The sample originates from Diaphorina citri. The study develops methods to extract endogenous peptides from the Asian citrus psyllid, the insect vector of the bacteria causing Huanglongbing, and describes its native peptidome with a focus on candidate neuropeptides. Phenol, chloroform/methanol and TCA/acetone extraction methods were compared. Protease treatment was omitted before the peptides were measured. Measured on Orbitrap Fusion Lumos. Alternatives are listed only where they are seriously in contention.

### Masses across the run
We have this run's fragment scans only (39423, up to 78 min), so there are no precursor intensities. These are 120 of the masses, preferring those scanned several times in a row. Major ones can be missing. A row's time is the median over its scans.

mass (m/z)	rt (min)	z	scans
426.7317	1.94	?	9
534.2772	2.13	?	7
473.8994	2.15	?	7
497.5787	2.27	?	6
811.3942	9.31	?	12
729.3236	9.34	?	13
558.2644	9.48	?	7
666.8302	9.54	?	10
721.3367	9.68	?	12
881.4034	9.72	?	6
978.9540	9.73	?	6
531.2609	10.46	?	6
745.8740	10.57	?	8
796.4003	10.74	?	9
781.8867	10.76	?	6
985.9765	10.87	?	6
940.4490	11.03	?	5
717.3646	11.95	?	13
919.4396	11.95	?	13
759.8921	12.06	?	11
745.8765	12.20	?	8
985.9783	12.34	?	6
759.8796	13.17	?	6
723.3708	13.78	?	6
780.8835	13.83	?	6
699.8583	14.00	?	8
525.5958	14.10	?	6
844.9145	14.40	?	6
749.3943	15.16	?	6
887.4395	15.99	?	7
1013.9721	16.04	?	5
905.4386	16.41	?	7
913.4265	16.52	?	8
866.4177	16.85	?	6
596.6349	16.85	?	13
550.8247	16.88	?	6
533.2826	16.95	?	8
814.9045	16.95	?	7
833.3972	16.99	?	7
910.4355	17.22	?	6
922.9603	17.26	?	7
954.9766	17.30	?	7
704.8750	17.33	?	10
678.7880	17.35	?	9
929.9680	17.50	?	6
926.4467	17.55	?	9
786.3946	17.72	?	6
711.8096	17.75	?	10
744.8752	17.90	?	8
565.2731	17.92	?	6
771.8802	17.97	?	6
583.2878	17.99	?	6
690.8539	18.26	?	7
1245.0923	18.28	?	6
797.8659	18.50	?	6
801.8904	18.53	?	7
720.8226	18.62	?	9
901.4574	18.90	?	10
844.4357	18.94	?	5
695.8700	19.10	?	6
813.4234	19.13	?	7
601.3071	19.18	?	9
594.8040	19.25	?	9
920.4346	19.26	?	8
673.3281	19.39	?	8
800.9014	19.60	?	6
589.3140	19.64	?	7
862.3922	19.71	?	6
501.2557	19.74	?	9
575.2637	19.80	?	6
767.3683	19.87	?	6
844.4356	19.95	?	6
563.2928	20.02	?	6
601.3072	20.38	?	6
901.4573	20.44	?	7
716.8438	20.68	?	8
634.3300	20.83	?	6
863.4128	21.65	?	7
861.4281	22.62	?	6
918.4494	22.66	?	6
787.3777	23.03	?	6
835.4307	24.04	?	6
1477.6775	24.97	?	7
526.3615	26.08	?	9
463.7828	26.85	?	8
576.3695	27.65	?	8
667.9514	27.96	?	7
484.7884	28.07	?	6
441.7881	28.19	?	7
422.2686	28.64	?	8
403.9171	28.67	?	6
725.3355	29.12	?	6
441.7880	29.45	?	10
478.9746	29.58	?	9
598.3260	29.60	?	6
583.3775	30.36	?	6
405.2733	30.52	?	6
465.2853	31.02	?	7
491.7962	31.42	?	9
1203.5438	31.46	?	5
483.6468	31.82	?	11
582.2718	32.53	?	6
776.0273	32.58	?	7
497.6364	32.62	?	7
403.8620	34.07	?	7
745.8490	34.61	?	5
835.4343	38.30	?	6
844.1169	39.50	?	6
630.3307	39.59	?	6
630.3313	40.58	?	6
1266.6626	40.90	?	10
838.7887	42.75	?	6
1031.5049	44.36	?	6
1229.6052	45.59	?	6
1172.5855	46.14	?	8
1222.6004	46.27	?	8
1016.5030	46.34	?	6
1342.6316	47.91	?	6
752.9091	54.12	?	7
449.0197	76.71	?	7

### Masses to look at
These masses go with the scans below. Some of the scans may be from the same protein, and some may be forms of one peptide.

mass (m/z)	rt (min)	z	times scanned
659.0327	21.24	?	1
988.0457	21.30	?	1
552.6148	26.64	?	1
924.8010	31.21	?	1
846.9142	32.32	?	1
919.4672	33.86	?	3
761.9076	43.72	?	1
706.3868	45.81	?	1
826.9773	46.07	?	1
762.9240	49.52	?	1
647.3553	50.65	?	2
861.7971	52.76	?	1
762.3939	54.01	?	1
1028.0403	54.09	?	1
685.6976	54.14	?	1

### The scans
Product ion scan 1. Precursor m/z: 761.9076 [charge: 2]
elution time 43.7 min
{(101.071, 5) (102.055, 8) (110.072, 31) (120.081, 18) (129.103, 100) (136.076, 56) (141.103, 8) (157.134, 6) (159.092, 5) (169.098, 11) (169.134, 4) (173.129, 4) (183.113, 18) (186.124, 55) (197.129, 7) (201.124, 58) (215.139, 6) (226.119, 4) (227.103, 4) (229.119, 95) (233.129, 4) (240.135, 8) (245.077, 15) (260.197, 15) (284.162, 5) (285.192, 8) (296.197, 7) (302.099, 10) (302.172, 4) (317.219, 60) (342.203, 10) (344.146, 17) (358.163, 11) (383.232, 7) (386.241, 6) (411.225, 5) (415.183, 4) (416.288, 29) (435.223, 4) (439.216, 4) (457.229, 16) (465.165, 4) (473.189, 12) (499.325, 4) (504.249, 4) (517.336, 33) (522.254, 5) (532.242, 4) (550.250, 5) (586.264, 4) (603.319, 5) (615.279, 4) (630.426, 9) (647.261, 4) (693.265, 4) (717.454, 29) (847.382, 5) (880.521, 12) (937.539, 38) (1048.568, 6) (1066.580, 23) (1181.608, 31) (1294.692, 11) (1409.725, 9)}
Proposed peptide: LDLDEGYSLTVGKL, probability 0.99
Peaks accounted for: 102.055 immonium E, 136.076 immonium Y, 186.124 internal-GK, 197.129 internal-LT-H2O, 201.124 a2, 215.139 internal-LT, 229.119 b2, 245.077 internal-DE, 260.197 y2, 284.162 internal-SLT-H2O, 285.192 internal-VGK, 302.099 internal-DEG, 302.172 internal-SLT, 317.219 y3, 342.203 b3, 344.146 internal-DLD, 358.163 internal-LDE, 386.241 internal-TVGK, 415.183 internal-LDEG, 416.288 y4, 439.216 b4-H2O, 457.229 b4, 465.165 internal-DEGY, 473.189 internal-DLDE, 499.325 y5-H2O, 517.336 y5, 630.426 y6, 717.454 y7, 880.521 y8, 937.539 y9, 1048.568 y10-H2O, 1066.580 y10, 1181.608 y11, 1294.692 y12, 1409.725 y13

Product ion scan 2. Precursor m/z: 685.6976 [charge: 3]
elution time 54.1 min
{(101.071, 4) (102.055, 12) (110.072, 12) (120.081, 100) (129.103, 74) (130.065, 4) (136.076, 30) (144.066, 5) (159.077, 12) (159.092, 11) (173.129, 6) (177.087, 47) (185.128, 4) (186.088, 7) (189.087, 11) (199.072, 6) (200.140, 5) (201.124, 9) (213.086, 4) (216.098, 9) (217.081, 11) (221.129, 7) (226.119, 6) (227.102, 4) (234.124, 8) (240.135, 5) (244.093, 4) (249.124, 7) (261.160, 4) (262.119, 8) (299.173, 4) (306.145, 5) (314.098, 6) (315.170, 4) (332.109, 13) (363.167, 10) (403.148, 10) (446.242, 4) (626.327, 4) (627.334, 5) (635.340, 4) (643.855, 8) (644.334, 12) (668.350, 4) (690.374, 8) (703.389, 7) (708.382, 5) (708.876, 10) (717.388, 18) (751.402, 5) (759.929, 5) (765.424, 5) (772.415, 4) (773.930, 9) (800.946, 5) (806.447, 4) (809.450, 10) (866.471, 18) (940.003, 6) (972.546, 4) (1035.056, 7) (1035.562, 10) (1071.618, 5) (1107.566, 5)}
Proposed peptide: DTDAKLKTVVTNFLANFTG, probability 0.99
Peaks accounted for: 120.081 immonium F, 159.077 y2-H2O, 173.129 internal-TV-CO, 177.087 y2, 185.128 internal-LA, 186.088 internal-AN, 189.087 a2, 199.072 b2-H2O, 200.140 internal-AK, 201.124 internal-TV, 216.098 internal-TN, 217.081 b2, 221.129 internal-FT-CO, 234.124 internal-NF-CO, 249.124 internal-FT, 261.160 internal-FL, 262.119 internal-NF, 299.173 internal-LAN, 306.145 y3-H2O, 314.098 b3-H2O, 315.170 internal-DAK, 332.109 b3, 363.167 internal-TNF, 403.148 b4, 446.242 internal-NFLA, 635.340 b12-NH3++, 643.855 b12++, 644.334 b6, 708.382 b13-H2O++, 708.876 b13-NH3++, 717.388 b13++, 765.424 b14-NH3++, 772.415 b7, 773.930 b14++, 800.946 b15-NH3++, 809.450 b15++, 866.471 b16++, 940.003 b17++, 972.546 b9, 1071.618 b10

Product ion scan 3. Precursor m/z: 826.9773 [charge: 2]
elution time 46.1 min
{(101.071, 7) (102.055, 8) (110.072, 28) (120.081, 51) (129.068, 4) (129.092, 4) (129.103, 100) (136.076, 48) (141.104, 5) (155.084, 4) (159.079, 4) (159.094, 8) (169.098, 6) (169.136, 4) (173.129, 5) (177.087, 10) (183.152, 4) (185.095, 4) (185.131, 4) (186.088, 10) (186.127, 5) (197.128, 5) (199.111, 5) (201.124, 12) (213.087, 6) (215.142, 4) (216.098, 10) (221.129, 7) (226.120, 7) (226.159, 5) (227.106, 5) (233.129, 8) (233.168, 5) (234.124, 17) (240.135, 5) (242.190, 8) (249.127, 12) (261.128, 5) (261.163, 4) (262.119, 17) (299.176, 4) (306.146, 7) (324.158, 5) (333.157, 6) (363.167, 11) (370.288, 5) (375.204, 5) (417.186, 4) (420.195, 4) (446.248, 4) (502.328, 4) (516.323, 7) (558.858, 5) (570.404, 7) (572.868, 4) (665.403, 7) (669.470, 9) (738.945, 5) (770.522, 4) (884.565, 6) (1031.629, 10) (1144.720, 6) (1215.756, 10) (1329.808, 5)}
Relative to scan 2, this peptide measures about 402.13 Da lighter. Shared peaks include scan 2's y2. Shifted by that mass, divided by the ion's charge: that scan's b7 to 370.288 (b3 here), b9 to 570.404 (b5 here), b13++ to 516.323 (b9++ here), b14++ to 572.868 (b10++ here), b16++ to 665.403 (b12++ here).
Proposed peptide: KLKTVVTNFLANFTG, probability 0.90
Peaks accounted for: 120.081 immonium F, 159.079 y2-H2O, 177.087 y2, 242.190 b2, 299.176 internal-LAN, 306.146 y3-H2O, 324.158 y3, 333.157 internal-ANF, 370.288 b3, 375.204 internal-NFL, 420.195 y4-H2O, 446.248 internal-NFLA, 516.323 b9++, 570.404 b5, 572.868 b10++, 665.403 b12++, 669.470 b6, 738.945 b13++, 770.522 b7, 884.565 b8, 1031.629 b9, 1144.720 b10, 1215.756 b11, 1329.808 b12

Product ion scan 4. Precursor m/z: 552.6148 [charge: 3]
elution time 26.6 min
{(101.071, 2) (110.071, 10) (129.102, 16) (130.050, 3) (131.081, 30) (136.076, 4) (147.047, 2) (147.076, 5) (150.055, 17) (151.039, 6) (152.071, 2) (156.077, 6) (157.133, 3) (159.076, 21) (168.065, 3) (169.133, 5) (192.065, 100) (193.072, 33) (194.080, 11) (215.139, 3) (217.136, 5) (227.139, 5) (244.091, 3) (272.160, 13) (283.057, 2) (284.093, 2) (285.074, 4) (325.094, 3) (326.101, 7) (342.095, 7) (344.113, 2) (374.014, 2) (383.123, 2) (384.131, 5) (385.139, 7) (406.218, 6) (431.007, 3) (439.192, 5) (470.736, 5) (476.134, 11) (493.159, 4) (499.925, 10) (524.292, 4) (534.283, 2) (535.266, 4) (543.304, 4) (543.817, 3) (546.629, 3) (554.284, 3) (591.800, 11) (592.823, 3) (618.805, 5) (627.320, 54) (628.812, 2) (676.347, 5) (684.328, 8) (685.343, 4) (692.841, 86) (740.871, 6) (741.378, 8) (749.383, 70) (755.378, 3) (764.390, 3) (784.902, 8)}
Proposed peptide: SALMALEERRQSHQ, probability 0.99
Peaks accounted for: 101.071 immonium Q, 110.071 immonium H, 130.050 y1-NH3, 131.081 a2, 147.076 y1, 159.076 b2, 272.160 b3, 406.218 y6++, 470.736 y7++, 499.925 y12+++, 591.800 y9++, 618.805 y10-NH3++, 627.320 y10++, 684.328 y11-NH3++, 692.841 y11++, 740.871 y12-NH3++, 741.378 y12-NH3++ isotope, 749.383 y12++, 755.378 b13++, 784.902 y13++

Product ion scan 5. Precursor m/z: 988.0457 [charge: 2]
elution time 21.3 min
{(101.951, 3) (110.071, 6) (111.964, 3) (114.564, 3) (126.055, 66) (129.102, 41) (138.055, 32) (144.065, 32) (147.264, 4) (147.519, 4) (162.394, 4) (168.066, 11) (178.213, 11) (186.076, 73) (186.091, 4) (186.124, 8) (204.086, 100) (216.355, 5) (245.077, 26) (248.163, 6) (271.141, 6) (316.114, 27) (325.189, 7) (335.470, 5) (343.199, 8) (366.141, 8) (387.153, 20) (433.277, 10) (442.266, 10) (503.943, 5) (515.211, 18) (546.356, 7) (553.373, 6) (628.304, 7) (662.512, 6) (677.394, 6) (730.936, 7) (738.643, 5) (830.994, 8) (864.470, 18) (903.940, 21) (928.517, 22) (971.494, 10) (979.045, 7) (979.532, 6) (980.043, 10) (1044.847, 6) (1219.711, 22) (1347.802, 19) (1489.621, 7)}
Proposed peptide: DEAAQLKSAQTSKALGKKT, probability 0.99
Peaks accounted for: 245.077 b2, 248.163 y2, 271.141 internal-AAQ, 316.114 b3, 387.153 b4, 433.277 y4, 515.211 b5, 546.356 y5, 628.304 b6, 730.936 y14++, 864.470 b17++, 928.517 b18++, 979.045 precursor-H2O++, 979.532 precursor-NH3++, 1219.711 y12, 1347.802 y13

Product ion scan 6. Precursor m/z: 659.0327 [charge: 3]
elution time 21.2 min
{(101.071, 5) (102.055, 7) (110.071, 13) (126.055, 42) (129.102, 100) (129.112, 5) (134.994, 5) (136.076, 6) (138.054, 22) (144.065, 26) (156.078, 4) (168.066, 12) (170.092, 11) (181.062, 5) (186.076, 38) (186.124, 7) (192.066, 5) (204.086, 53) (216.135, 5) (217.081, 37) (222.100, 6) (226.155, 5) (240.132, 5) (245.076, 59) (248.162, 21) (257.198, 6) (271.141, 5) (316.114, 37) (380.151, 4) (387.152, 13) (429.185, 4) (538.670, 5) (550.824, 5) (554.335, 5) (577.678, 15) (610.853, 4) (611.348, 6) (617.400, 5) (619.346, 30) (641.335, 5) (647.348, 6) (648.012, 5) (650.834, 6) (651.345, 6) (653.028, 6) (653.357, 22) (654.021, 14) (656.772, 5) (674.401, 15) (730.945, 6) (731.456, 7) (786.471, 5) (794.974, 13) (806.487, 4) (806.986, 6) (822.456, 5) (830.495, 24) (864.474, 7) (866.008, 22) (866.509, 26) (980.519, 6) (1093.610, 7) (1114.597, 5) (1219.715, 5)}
The same neutral mass as scan 5, at another charge and at about the same time. Shared peaks include that scan's b2, b3, b4, b17++, y2, y12 and y14++.
Proposed peptide: DEAAQLKSAQTSKALGKKT, probability 0.90
Peaks accounted for: 101.071 immonium Q, 102.055 y1-H2O, 217.081 a2, 245.076 b2, 248.162 y2, 271.141 internal-AAQ, 316.114 b3, 387.152 b4, 577.678 y17+++, 617.400 y6, 653.028 precursor-H2O+++, 653.357 precursor-NH3+++, 674.401 y13++, 730.945 y14++, 786.471 y15-NH3++, 794.974 y15++, 830.495 y16++, 864.474 b17++, 866.008 y17++, 866.509 y17++ isotope, 1219.715 y12

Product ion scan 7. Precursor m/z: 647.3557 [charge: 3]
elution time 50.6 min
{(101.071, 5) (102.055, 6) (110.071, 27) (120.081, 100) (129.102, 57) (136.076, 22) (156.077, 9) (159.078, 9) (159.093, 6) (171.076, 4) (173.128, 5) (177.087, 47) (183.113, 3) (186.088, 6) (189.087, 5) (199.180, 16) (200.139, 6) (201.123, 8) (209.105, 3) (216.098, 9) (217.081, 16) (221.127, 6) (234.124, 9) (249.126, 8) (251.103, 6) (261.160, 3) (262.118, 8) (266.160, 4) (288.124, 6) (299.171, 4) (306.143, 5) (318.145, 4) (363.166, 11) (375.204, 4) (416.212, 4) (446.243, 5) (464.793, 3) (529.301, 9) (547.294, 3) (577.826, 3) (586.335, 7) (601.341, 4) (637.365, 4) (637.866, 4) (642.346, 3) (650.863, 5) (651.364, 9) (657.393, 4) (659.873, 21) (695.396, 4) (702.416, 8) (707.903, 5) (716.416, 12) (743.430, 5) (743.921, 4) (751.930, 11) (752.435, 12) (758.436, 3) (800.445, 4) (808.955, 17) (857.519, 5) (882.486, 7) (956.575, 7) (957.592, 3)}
Compared with scan 2, this peptide measures about 115.03 Da lighter. The peaks in common include scan 2's y2. Shifted by that mass: that scan's b3 to 217.081 (b2 here), b4 to 288.124 (b3 here), b6 to 529.301 (b5 here), b7 to 657.393 (b6 here), b9 to 857.519 (b8 here).
Proposed peptide: TDAKLKTVVTNFLANFTG, probability 0.99
Peaks accounted for: 120.081 immonium F, 159.078 y2-H2O, 173.128 internal-TV-CO, 177.087 y2, 183.113 internal-TV-H2O, 186.088 internal-AN, 189.087 a2, 200.139 internal-AK, 201.123 internal-TV, 216.098 internal-TN, 217.081 b2, 234.124 internal-NF-CO, 261.160 internal-FL, 262.118 internal-NF, 288.124 b3, 299.171 internal-LAN, 306.143 y3-H2O, 363.166 internal-TNF, 375.204 internal-NFL, 416.212 b4, 446.243 internal-NFLA, 529.301 b5, 577.826 b11-NH3++, 586.335 b11++, 650.863 b12-H2O++, 651.364 b12-NH3++, 657.393 b6, 659.873 b12++, 707.903 b13-NH3++, 716.416 b13++, 743.430 b14-NH3++, 751.930 b14++, 752.435 b14++ isotope, 758.436 b7, 800.445 b15-NH3++, 808.955 b15++, 857.519 b8, 882.486 b16++, 956.575 b9

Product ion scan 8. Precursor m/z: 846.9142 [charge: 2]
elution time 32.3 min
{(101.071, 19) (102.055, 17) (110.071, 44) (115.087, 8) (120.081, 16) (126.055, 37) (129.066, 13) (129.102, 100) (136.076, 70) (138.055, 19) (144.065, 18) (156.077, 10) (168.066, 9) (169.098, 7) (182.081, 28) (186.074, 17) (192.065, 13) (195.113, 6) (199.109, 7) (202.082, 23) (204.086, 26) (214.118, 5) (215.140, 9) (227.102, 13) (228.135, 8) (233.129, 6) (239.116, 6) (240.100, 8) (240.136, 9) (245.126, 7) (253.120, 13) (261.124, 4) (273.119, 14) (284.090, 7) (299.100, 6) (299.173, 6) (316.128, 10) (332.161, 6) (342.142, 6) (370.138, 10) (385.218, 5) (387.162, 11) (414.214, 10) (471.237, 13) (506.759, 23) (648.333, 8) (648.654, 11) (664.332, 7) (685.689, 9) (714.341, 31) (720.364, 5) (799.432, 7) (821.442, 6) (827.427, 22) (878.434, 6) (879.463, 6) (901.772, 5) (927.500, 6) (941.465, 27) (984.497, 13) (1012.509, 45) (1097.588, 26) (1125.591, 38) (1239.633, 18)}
Proposed peptide: RLDEAEINAINSGGAY, probability 0.99
Peaks accounted for: 102.055 immonium E, 136.076 immonium Y, 182.081 y1, 202.082 internal-SGG, 253.120 y2, 273.119 internal-SGGA, 299.173 internal-INA, 316.128 internal-NSGG, 385.218 b3, 471.237 b8++, 506.759 b9++, 714.341 b6, 799.432 a7, 827.427 b7, 941.465 b8, 1012.509 b9, 1097.588 a10, 1125.591 b10, 1239.633 b11

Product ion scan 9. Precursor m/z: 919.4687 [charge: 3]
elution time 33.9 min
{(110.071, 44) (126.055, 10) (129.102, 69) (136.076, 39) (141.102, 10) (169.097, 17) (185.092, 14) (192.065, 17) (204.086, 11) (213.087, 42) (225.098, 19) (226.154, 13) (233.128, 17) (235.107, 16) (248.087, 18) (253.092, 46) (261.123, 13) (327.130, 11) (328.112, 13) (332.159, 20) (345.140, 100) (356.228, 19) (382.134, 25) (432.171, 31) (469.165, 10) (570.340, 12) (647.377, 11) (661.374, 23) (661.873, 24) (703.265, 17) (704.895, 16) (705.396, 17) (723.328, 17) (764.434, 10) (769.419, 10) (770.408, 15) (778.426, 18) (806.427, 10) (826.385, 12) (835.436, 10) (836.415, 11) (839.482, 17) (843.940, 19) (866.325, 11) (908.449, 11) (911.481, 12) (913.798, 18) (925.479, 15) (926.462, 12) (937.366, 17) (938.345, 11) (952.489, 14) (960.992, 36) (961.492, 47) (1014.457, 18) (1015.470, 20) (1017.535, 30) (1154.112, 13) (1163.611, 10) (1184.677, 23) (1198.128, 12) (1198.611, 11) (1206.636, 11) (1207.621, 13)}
Proposed peptide: KPIVREFKADHSFMYAIKYSPDN, probability 0.99
Peaks accounted for: 110.071 immonium H, 136.076 immonium Y, 185.092 internal-SP, 213.087 internal-PD, 225.098 internal-HS, 226.154 b2, 235.107 internal-SF, 248.087 y2, 253.092 internal-DH, 327.130 y3-H2O, 328.112 y3-NH3, 345.140 y3, 432.171 y4, 661.374 b11++, 661.873 b11++ isotope, 704.895 b12++, 705.396 b12++ isotope, 723.328 y6, 769.419 b13-H2O++, 778.426 b13++, 835.436 b14-NH3++, 836.415 y7, 843.940 b14++, 913.798 precursor-NH3+++, 925.479 b15++, 952.489 b16-NH3++, 960.992 b16++, 961.492 b16++ isotope, 1017.535 b17++, 1154.112 b19-H2O++, 1184.677 b10, 1198.128 b20-NH3++, 1206.636 b20++

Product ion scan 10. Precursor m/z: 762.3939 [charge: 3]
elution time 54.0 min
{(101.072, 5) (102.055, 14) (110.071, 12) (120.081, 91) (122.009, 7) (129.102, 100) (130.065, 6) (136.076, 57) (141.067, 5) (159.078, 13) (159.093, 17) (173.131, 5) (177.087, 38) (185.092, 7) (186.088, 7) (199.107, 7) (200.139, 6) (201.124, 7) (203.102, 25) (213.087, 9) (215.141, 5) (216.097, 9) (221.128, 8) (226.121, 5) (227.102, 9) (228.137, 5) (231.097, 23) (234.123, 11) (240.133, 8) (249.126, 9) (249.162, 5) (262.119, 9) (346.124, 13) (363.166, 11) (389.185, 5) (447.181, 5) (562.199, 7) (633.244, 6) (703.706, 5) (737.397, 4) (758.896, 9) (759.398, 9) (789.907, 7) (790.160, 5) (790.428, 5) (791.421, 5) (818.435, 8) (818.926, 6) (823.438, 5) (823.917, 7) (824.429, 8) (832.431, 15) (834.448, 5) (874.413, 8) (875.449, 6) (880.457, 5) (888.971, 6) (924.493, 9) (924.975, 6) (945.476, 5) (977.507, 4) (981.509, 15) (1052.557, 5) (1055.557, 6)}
Relative to scan 2, the neutral mass is about 230.09 Da heavier. Recurring here: that scan's y2. Shifted by that mass, divided by the ion's charge: that scan's b3 to 562.199 (b5 here), b6 to 874.413 (b8 here), b12++ to 758.896 (b14++ here), b13++ to 832.431 (b15++ here), b14++ to 888.971 (b16++ here).
Proposed peptide: TEDTDAKLKTVVTNFLANFTG, probability 0.99
Peaks accounted for: 102.055 immonium E, 120.081 immonium F, 159.078 y2-H2O, 177.087 y2, 186.088 internal-AN, 200.139 internal-AK, 201.124 internal-TV, 203.102 a2, 213.087 b2-H2O, 216.097 internal-TN, 231.097 b2, 234.123 internal-NF-CO, 262.119 internal-NF, 346.124 b3, 363.166 internal-TNF, 562.199 b5, 758.896 b14++, 759.398 b14++ isotope, 823.917 b15-NH3++, 832.431 b15++, 874.413 b8, 880.457 b16-NH3++, 888.971 b16++, 924.493 b17++, 981.509 b18++

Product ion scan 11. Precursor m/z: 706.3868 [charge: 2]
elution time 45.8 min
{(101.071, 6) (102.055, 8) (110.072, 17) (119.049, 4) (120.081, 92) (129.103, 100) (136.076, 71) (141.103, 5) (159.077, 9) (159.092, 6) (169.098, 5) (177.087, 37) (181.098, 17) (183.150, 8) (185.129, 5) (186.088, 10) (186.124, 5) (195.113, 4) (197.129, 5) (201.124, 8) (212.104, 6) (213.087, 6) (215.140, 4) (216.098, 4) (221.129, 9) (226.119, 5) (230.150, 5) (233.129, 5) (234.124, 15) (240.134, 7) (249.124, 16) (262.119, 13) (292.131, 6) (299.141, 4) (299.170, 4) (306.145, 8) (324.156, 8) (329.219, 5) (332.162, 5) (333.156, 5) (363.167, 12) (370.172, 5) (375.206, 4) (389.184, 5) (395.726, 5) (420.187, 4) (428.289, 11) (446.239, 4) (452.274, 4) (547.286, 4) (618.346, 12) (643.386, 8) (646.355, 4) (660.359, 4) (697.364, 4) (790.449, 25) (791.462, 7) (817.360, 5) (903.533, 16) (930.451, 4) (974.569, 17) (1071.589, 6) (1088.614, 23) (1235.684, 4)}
Compared with scan 3, the neutral mass is about 241.18 Da lighter. Shared peaks include scan 3's y2 and y3. Moved by the same mass, divided by the ion's charge: scan 3's b5 to 329.219 (b3 here), b6 to 428.289 (b4 here), b8 to 643.386 (b6 here), b9 to 790.449 (b7 here), b9++ to 395.726 (b7++ here).
Proposed peptide: KTVVTNFLANFTG, probability 0.99
Peaks accounted for: 120.081 immonium F, 159.077 y2-H2O, 177.087 y2, 185.129 internal-LA, 186.088 internal-AN, 201.124 internal-TV, 216.098 internal-TN, 221.129 internal-FT-CO, 230.150 b2, 234.124 internal-NF-CO, 249.124 internal-FT, 262.119 internal-NF, 299.170 internal-LAN, 306.145 y3-H2O, 324.156 y3, 329.219 b3, 333.156 internal-ANF, 363.167 internal-TNF, 375.206 internal-NFL, 395.726 b7++, 420.187 y4-H2O, 428.289 b4, 446.239 internal-NFLA, 452.274 b8++, 618.346 b11++, 643.386 b6, 660.359 b12-NH3++, 790.449 b7, 903.533 b8, 974.569 b9, 1071.589 b10-NH3, 1088.614 b10, 1235.684 b11

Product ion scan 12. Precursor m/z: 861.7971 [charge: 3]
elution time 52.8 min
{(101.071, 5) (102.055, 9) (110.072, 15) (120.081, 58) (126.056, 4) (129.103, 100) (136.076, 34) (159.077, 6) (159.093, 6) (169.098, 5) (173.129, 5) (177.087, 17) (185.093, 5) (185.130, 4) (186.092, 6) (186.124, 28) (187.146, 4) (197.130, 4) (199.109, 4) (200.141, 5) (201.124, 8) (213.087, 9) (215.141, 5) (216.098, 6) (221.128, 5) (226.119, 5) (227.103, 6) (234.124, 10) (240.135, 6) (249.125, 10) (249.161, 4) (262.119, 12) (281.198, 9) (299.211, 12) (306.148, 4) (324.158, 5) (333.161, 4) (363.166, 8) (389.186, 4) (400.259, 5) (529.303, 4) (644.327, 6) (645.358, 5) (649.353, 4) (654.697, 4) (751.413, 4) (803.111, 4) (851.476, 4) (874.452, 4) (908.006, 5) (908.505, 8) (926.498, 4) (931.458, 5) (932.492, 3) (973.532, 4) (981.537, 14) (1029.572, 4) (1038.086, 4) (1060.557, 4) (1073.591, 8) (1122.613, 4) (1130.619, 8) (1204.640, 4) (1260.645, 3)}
Relative to scan 10, this peptide measures about 298.21 Da heavier. Recurring here: scan 10's y2. Shifted by that mass, divided by the ion's charge: that scan's b2 to 529.303 (b5 here), b3 to 644.327 (b6 here), b14++ to 908.006 (b17++ here), b15++ to 981.537 (b18++ here), b16++ to 1038.086 (b19++ here).
Proposed peptide: GKITEDTDAKLKTVVTNFLANFTG, probability 0.90
Peaks accounted for: 102.055 immonium E, 120.081 immonium F, 159.077 y2-H2O, 169.098 b2-NH3, 177.087 y2, 186.124 b2, 281.198 b3-H2O, 299.211 b3, 306.148 y3-H2O, 324.158 y3, 333.161 internal-ANF, 363.166 internal-TNF, 400.259 b4, 529.303 b5, 644.327 b6, 908.006 b17++, 908.505 b17++ isotope, 931.458 b9, 981.537 b18++, 1029.572 b19-NH3++, 1038.086 b19++, 1073.591 b20++, 1130.619 b21++

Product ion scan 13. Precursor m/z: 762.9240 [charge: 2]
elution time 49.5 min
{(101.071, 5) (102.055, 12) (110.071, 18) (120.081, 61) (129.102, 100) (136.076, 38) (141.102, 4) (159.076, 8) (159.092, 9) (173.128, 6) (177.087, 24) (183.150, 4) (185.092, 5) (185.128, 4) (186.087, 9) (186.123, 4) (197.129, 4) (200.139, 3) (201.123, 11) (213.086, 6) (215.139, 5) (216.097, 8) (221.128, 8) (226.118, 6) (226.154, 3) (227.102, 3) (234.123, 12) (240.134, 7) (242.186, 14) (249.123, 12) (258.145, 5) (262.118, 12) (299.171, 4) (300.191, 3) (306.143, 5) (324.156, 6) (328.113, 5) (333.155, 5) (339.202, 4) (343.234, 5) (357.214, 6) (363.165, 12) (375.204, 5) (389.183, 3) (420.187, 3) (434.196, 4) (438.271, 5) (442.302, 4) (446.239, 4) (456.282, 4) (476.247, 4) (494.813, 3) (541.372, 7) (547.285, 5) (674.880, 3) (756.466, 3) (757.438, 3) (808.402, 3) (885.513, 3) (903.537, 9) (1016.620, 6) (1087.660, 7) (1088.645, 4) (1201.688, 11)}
Compared with scan 11, the neutral mass is about 113.07 Da heavier. Recurring here: that scan's y2 and y3. Moved by the same mass: scan 11's b2 to 343.234 (b3 here), b3 to 442.302 (b4 here), b4 to 541.372 (b5 here), b6 to 756.466 (b7 here), b7 to 903.537 (b8 here).
Proposed peptide: LKTVVTNFLANFTG, probability 0.99
Peaks accounted for: 120.081 immonium F, 159.076 y2-H2O, 177.087 y2, 242.186 b2, 299.171 internal-LAN, 300.191 internal-TVV, 306.143 y3-H2O, 324.156 y3, 333.155 internal-ANF, 343.234 b3, 363.165 internal-TNF, 375.204 internal-NFL, 420.187 y4-H2O, 442.302 b4, 446.239 internal-NFLA, 541.372 b5, 674.880 b12++, 756.466 b7, 885.513 b8-H2O, 903.537 b8, 1016.620 b9, 1087.660 b10, 1201.688 b11

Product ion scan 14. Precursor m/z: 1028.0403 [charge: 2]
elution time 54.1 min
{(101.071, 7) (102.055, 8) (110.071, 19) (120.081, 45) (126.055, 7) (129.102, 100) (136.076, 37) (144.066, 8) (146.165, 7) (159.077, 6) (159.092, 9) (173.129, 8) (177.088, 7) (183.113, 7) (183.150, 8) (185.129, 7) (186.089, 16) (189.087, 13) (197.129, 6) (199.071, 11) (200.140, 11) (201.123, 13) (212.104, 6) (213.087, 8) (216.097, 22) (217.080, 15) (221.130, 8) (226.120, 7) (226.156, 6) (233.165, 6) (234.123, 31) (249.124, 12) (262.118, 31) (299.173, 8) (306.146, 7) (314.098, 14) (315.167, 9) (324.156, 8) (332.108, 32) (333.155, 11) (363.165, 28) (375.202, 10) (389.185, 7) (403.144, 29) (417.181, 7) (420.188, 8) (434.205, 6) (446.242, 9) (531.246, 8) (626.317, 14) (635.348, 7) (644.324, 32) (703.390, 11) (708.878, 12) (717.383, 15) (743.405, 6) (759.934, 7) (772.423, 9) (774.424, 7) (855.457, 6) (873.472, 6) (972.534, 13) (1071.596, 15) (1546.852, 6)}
The same neutral mass as scan 2, at another charge and at about the same time. Shared peaks include scan 2's b3, b4, b6, b7, b9, b10, b13++ and y2.
Proposed peptide: DTDAKLKTVVTNFLANFTG, probability 0.99
Peaks accounted for: 120.081 immonium F, 159.077 y2-H2O, 177.088 y2, 189.087 a2, 199.071 b2-H2O, 217.080 b2, 299.173 internal-LAN, 306.146 y3-H2O, 314.098 b3-H2O, 315.167 internal-DAK, 324.156 y3, 332.108 b3, 333.155 internal-ANF, 363.165 internal-TNF, 375.202 internal-NFL, 403.144 b4, 420.188 y4-H2O, 434.205 internal-ANFT, 446.242 internal-NFLA, 531.246 b5, 626.317 b6-H2O, 635.348 b12-NH3++, 644.324 b6, 708.878 b13-NH3++, 717.383 b13++, 772.423 b7, 855.457 b8-H2O, 873.472 b8, 972.534 b9, 1071.596 b10, 1546.852 b14

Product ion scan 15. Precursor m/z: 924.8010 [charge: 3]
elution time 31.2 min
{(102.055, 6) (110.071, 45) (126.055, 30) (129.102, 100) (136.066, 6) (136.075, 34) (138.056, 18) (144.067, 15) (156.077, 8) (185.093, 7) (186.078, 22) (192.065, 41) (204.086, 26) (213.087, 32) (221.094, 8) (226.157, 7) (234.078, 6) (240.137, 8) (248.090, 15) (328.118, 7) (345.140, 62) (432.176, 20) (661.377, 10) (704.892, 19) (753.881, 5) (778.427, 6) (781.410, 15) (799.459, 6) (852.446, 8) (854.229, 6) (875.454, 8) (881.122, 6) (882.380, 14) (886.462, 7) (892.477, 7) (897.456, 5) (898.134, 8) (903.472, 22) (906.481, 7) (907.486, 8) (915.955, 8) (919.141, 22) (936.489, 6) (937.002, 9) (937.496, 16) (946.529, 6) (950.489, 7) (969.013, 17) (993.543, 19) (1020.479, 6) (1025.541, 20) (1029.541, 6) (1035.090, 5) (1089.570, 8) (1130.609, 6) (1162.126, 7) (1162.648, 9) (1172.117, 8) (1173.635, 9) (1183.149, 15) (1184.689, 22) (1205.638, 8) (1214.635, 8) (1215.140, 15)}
Against scan 9, this peptide measures about 16.00 Da heavier. Recurring here: scan 9's b2, b10, b11++, b12++, b13++, y2, y3 and y4. Moved by the same mass, divided by the ion's charge: that scan's b17++ to 1025.541, b20++ to 1214.635.
Proposed peptide: KPIVREFKADHSFM[Oxidation]YAIKYSPDN, probability 0.90
Peaks accounted for: 102.055 immonium E, 110.071 immonium H, 136.075 immonium Y, 226.157 b2, 248.090 y2, 328.118 y3-NH3, 345.140 y3, 432.176 y4, 661.377 b11++, 704.892 b12++, 778.427 b13++, 903.472 precursor-CH4SO+++, 919.141 precursor-NH3+++, 1025.541 b17++, 1162.126 b19-H2O++, 1184.689 b10, 1205.638 b20-H2O++, 1214.635 b20++, 1215.140 b20++ isotope

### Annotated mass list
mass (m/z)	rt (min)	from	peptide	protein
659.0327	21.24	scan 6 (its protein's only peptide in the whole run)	DEAAQLKSAQTSKALGKKT	28 kDa heat- and acid-stable phosphoprotein (A0A3Q0JH19) (rests on one peptide)
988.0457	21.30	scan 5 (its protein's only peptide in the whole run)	DEAAQLKSAQTSKALGKKT	28 kDa heat- and acid-stable phosphoprotein (A0A3Q0JH19) (rests on one peptide)
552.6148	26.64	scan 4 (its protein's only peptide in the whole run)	SALMALEERRQSHQ	Isotocin-neurophysin IT 1-like isoform X2 (A0A3Q0ISF1) (rests on one peptide)
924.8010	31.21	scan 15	KPIVREFKADHSFM[Oxidation]YAIKYSPDN	Uncharacterized protein LOC113471532 (A0A3Q0JIL5)
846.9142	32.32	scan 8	RLDEAEINAINSGGAY	Uncharacterized protein LOC113468189 (A0A3Q0IWZ0)
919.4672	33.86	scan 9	KPIVREFKADHSFMYAIKYSPDN	Uncharacterized protein LOC113471532 (A0A3Q0JIL5)
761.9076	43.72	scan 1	LDLDEGYSLTVGKL	Beta-hexosaminidase (A0A3Q0IJ84)
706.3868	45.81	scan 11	KTVVTNFLANFTG	ATP synthase subunit alpha, mitochondrial-like (A0A3Q0JCM3)
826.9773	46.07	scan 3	KLKTVVTNFLANFTG	ATP synthase subunit alpha, mitochondrial-like (A0A3Q0JCM3)
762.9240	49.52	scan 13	LKTVVTNFLANFTG	ATP synthase subunit alpha, mitochondrial-like (A0A3Q0JCM3)
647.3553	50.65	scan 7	TDAKLKTVVTNFLANFTG	ATP synthase subunit alpha, mitochondrial-like (A0A3Q0JCM3)
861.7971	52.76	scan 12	GKITEDTDAKLKTVVTNFLANFTG	ATP synthase subunit alpha, mitochondrial-like (A0A3Q0JCM3)
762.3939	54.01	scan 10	TEDTDAKLKTVVTNFLANFTG	ATP synthase subunit alpha, mitochondrial-like (A0A3Q0JCM3)
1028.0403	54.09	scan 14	DTDAKLKTVVTNFLANFTG	ATP synthase subunit alpha, mitochondrial-like (A0A3Q0JCM3)
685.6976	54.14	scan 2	DTDAKLKTVVTNFLANFTG	ATP synthase subunit alpha, mitochondrial-like (A0A3Q0JCM3)

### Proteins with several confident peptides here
- Scans 2, 3, 7, 10, 11, 12, 13 and 14: 7 peptides of ATP synthase subunit alpha, mitochondrial-like (LOC108253615, A0A3Q0JCM3). These scans cover residues 523-546 of its 546 residues.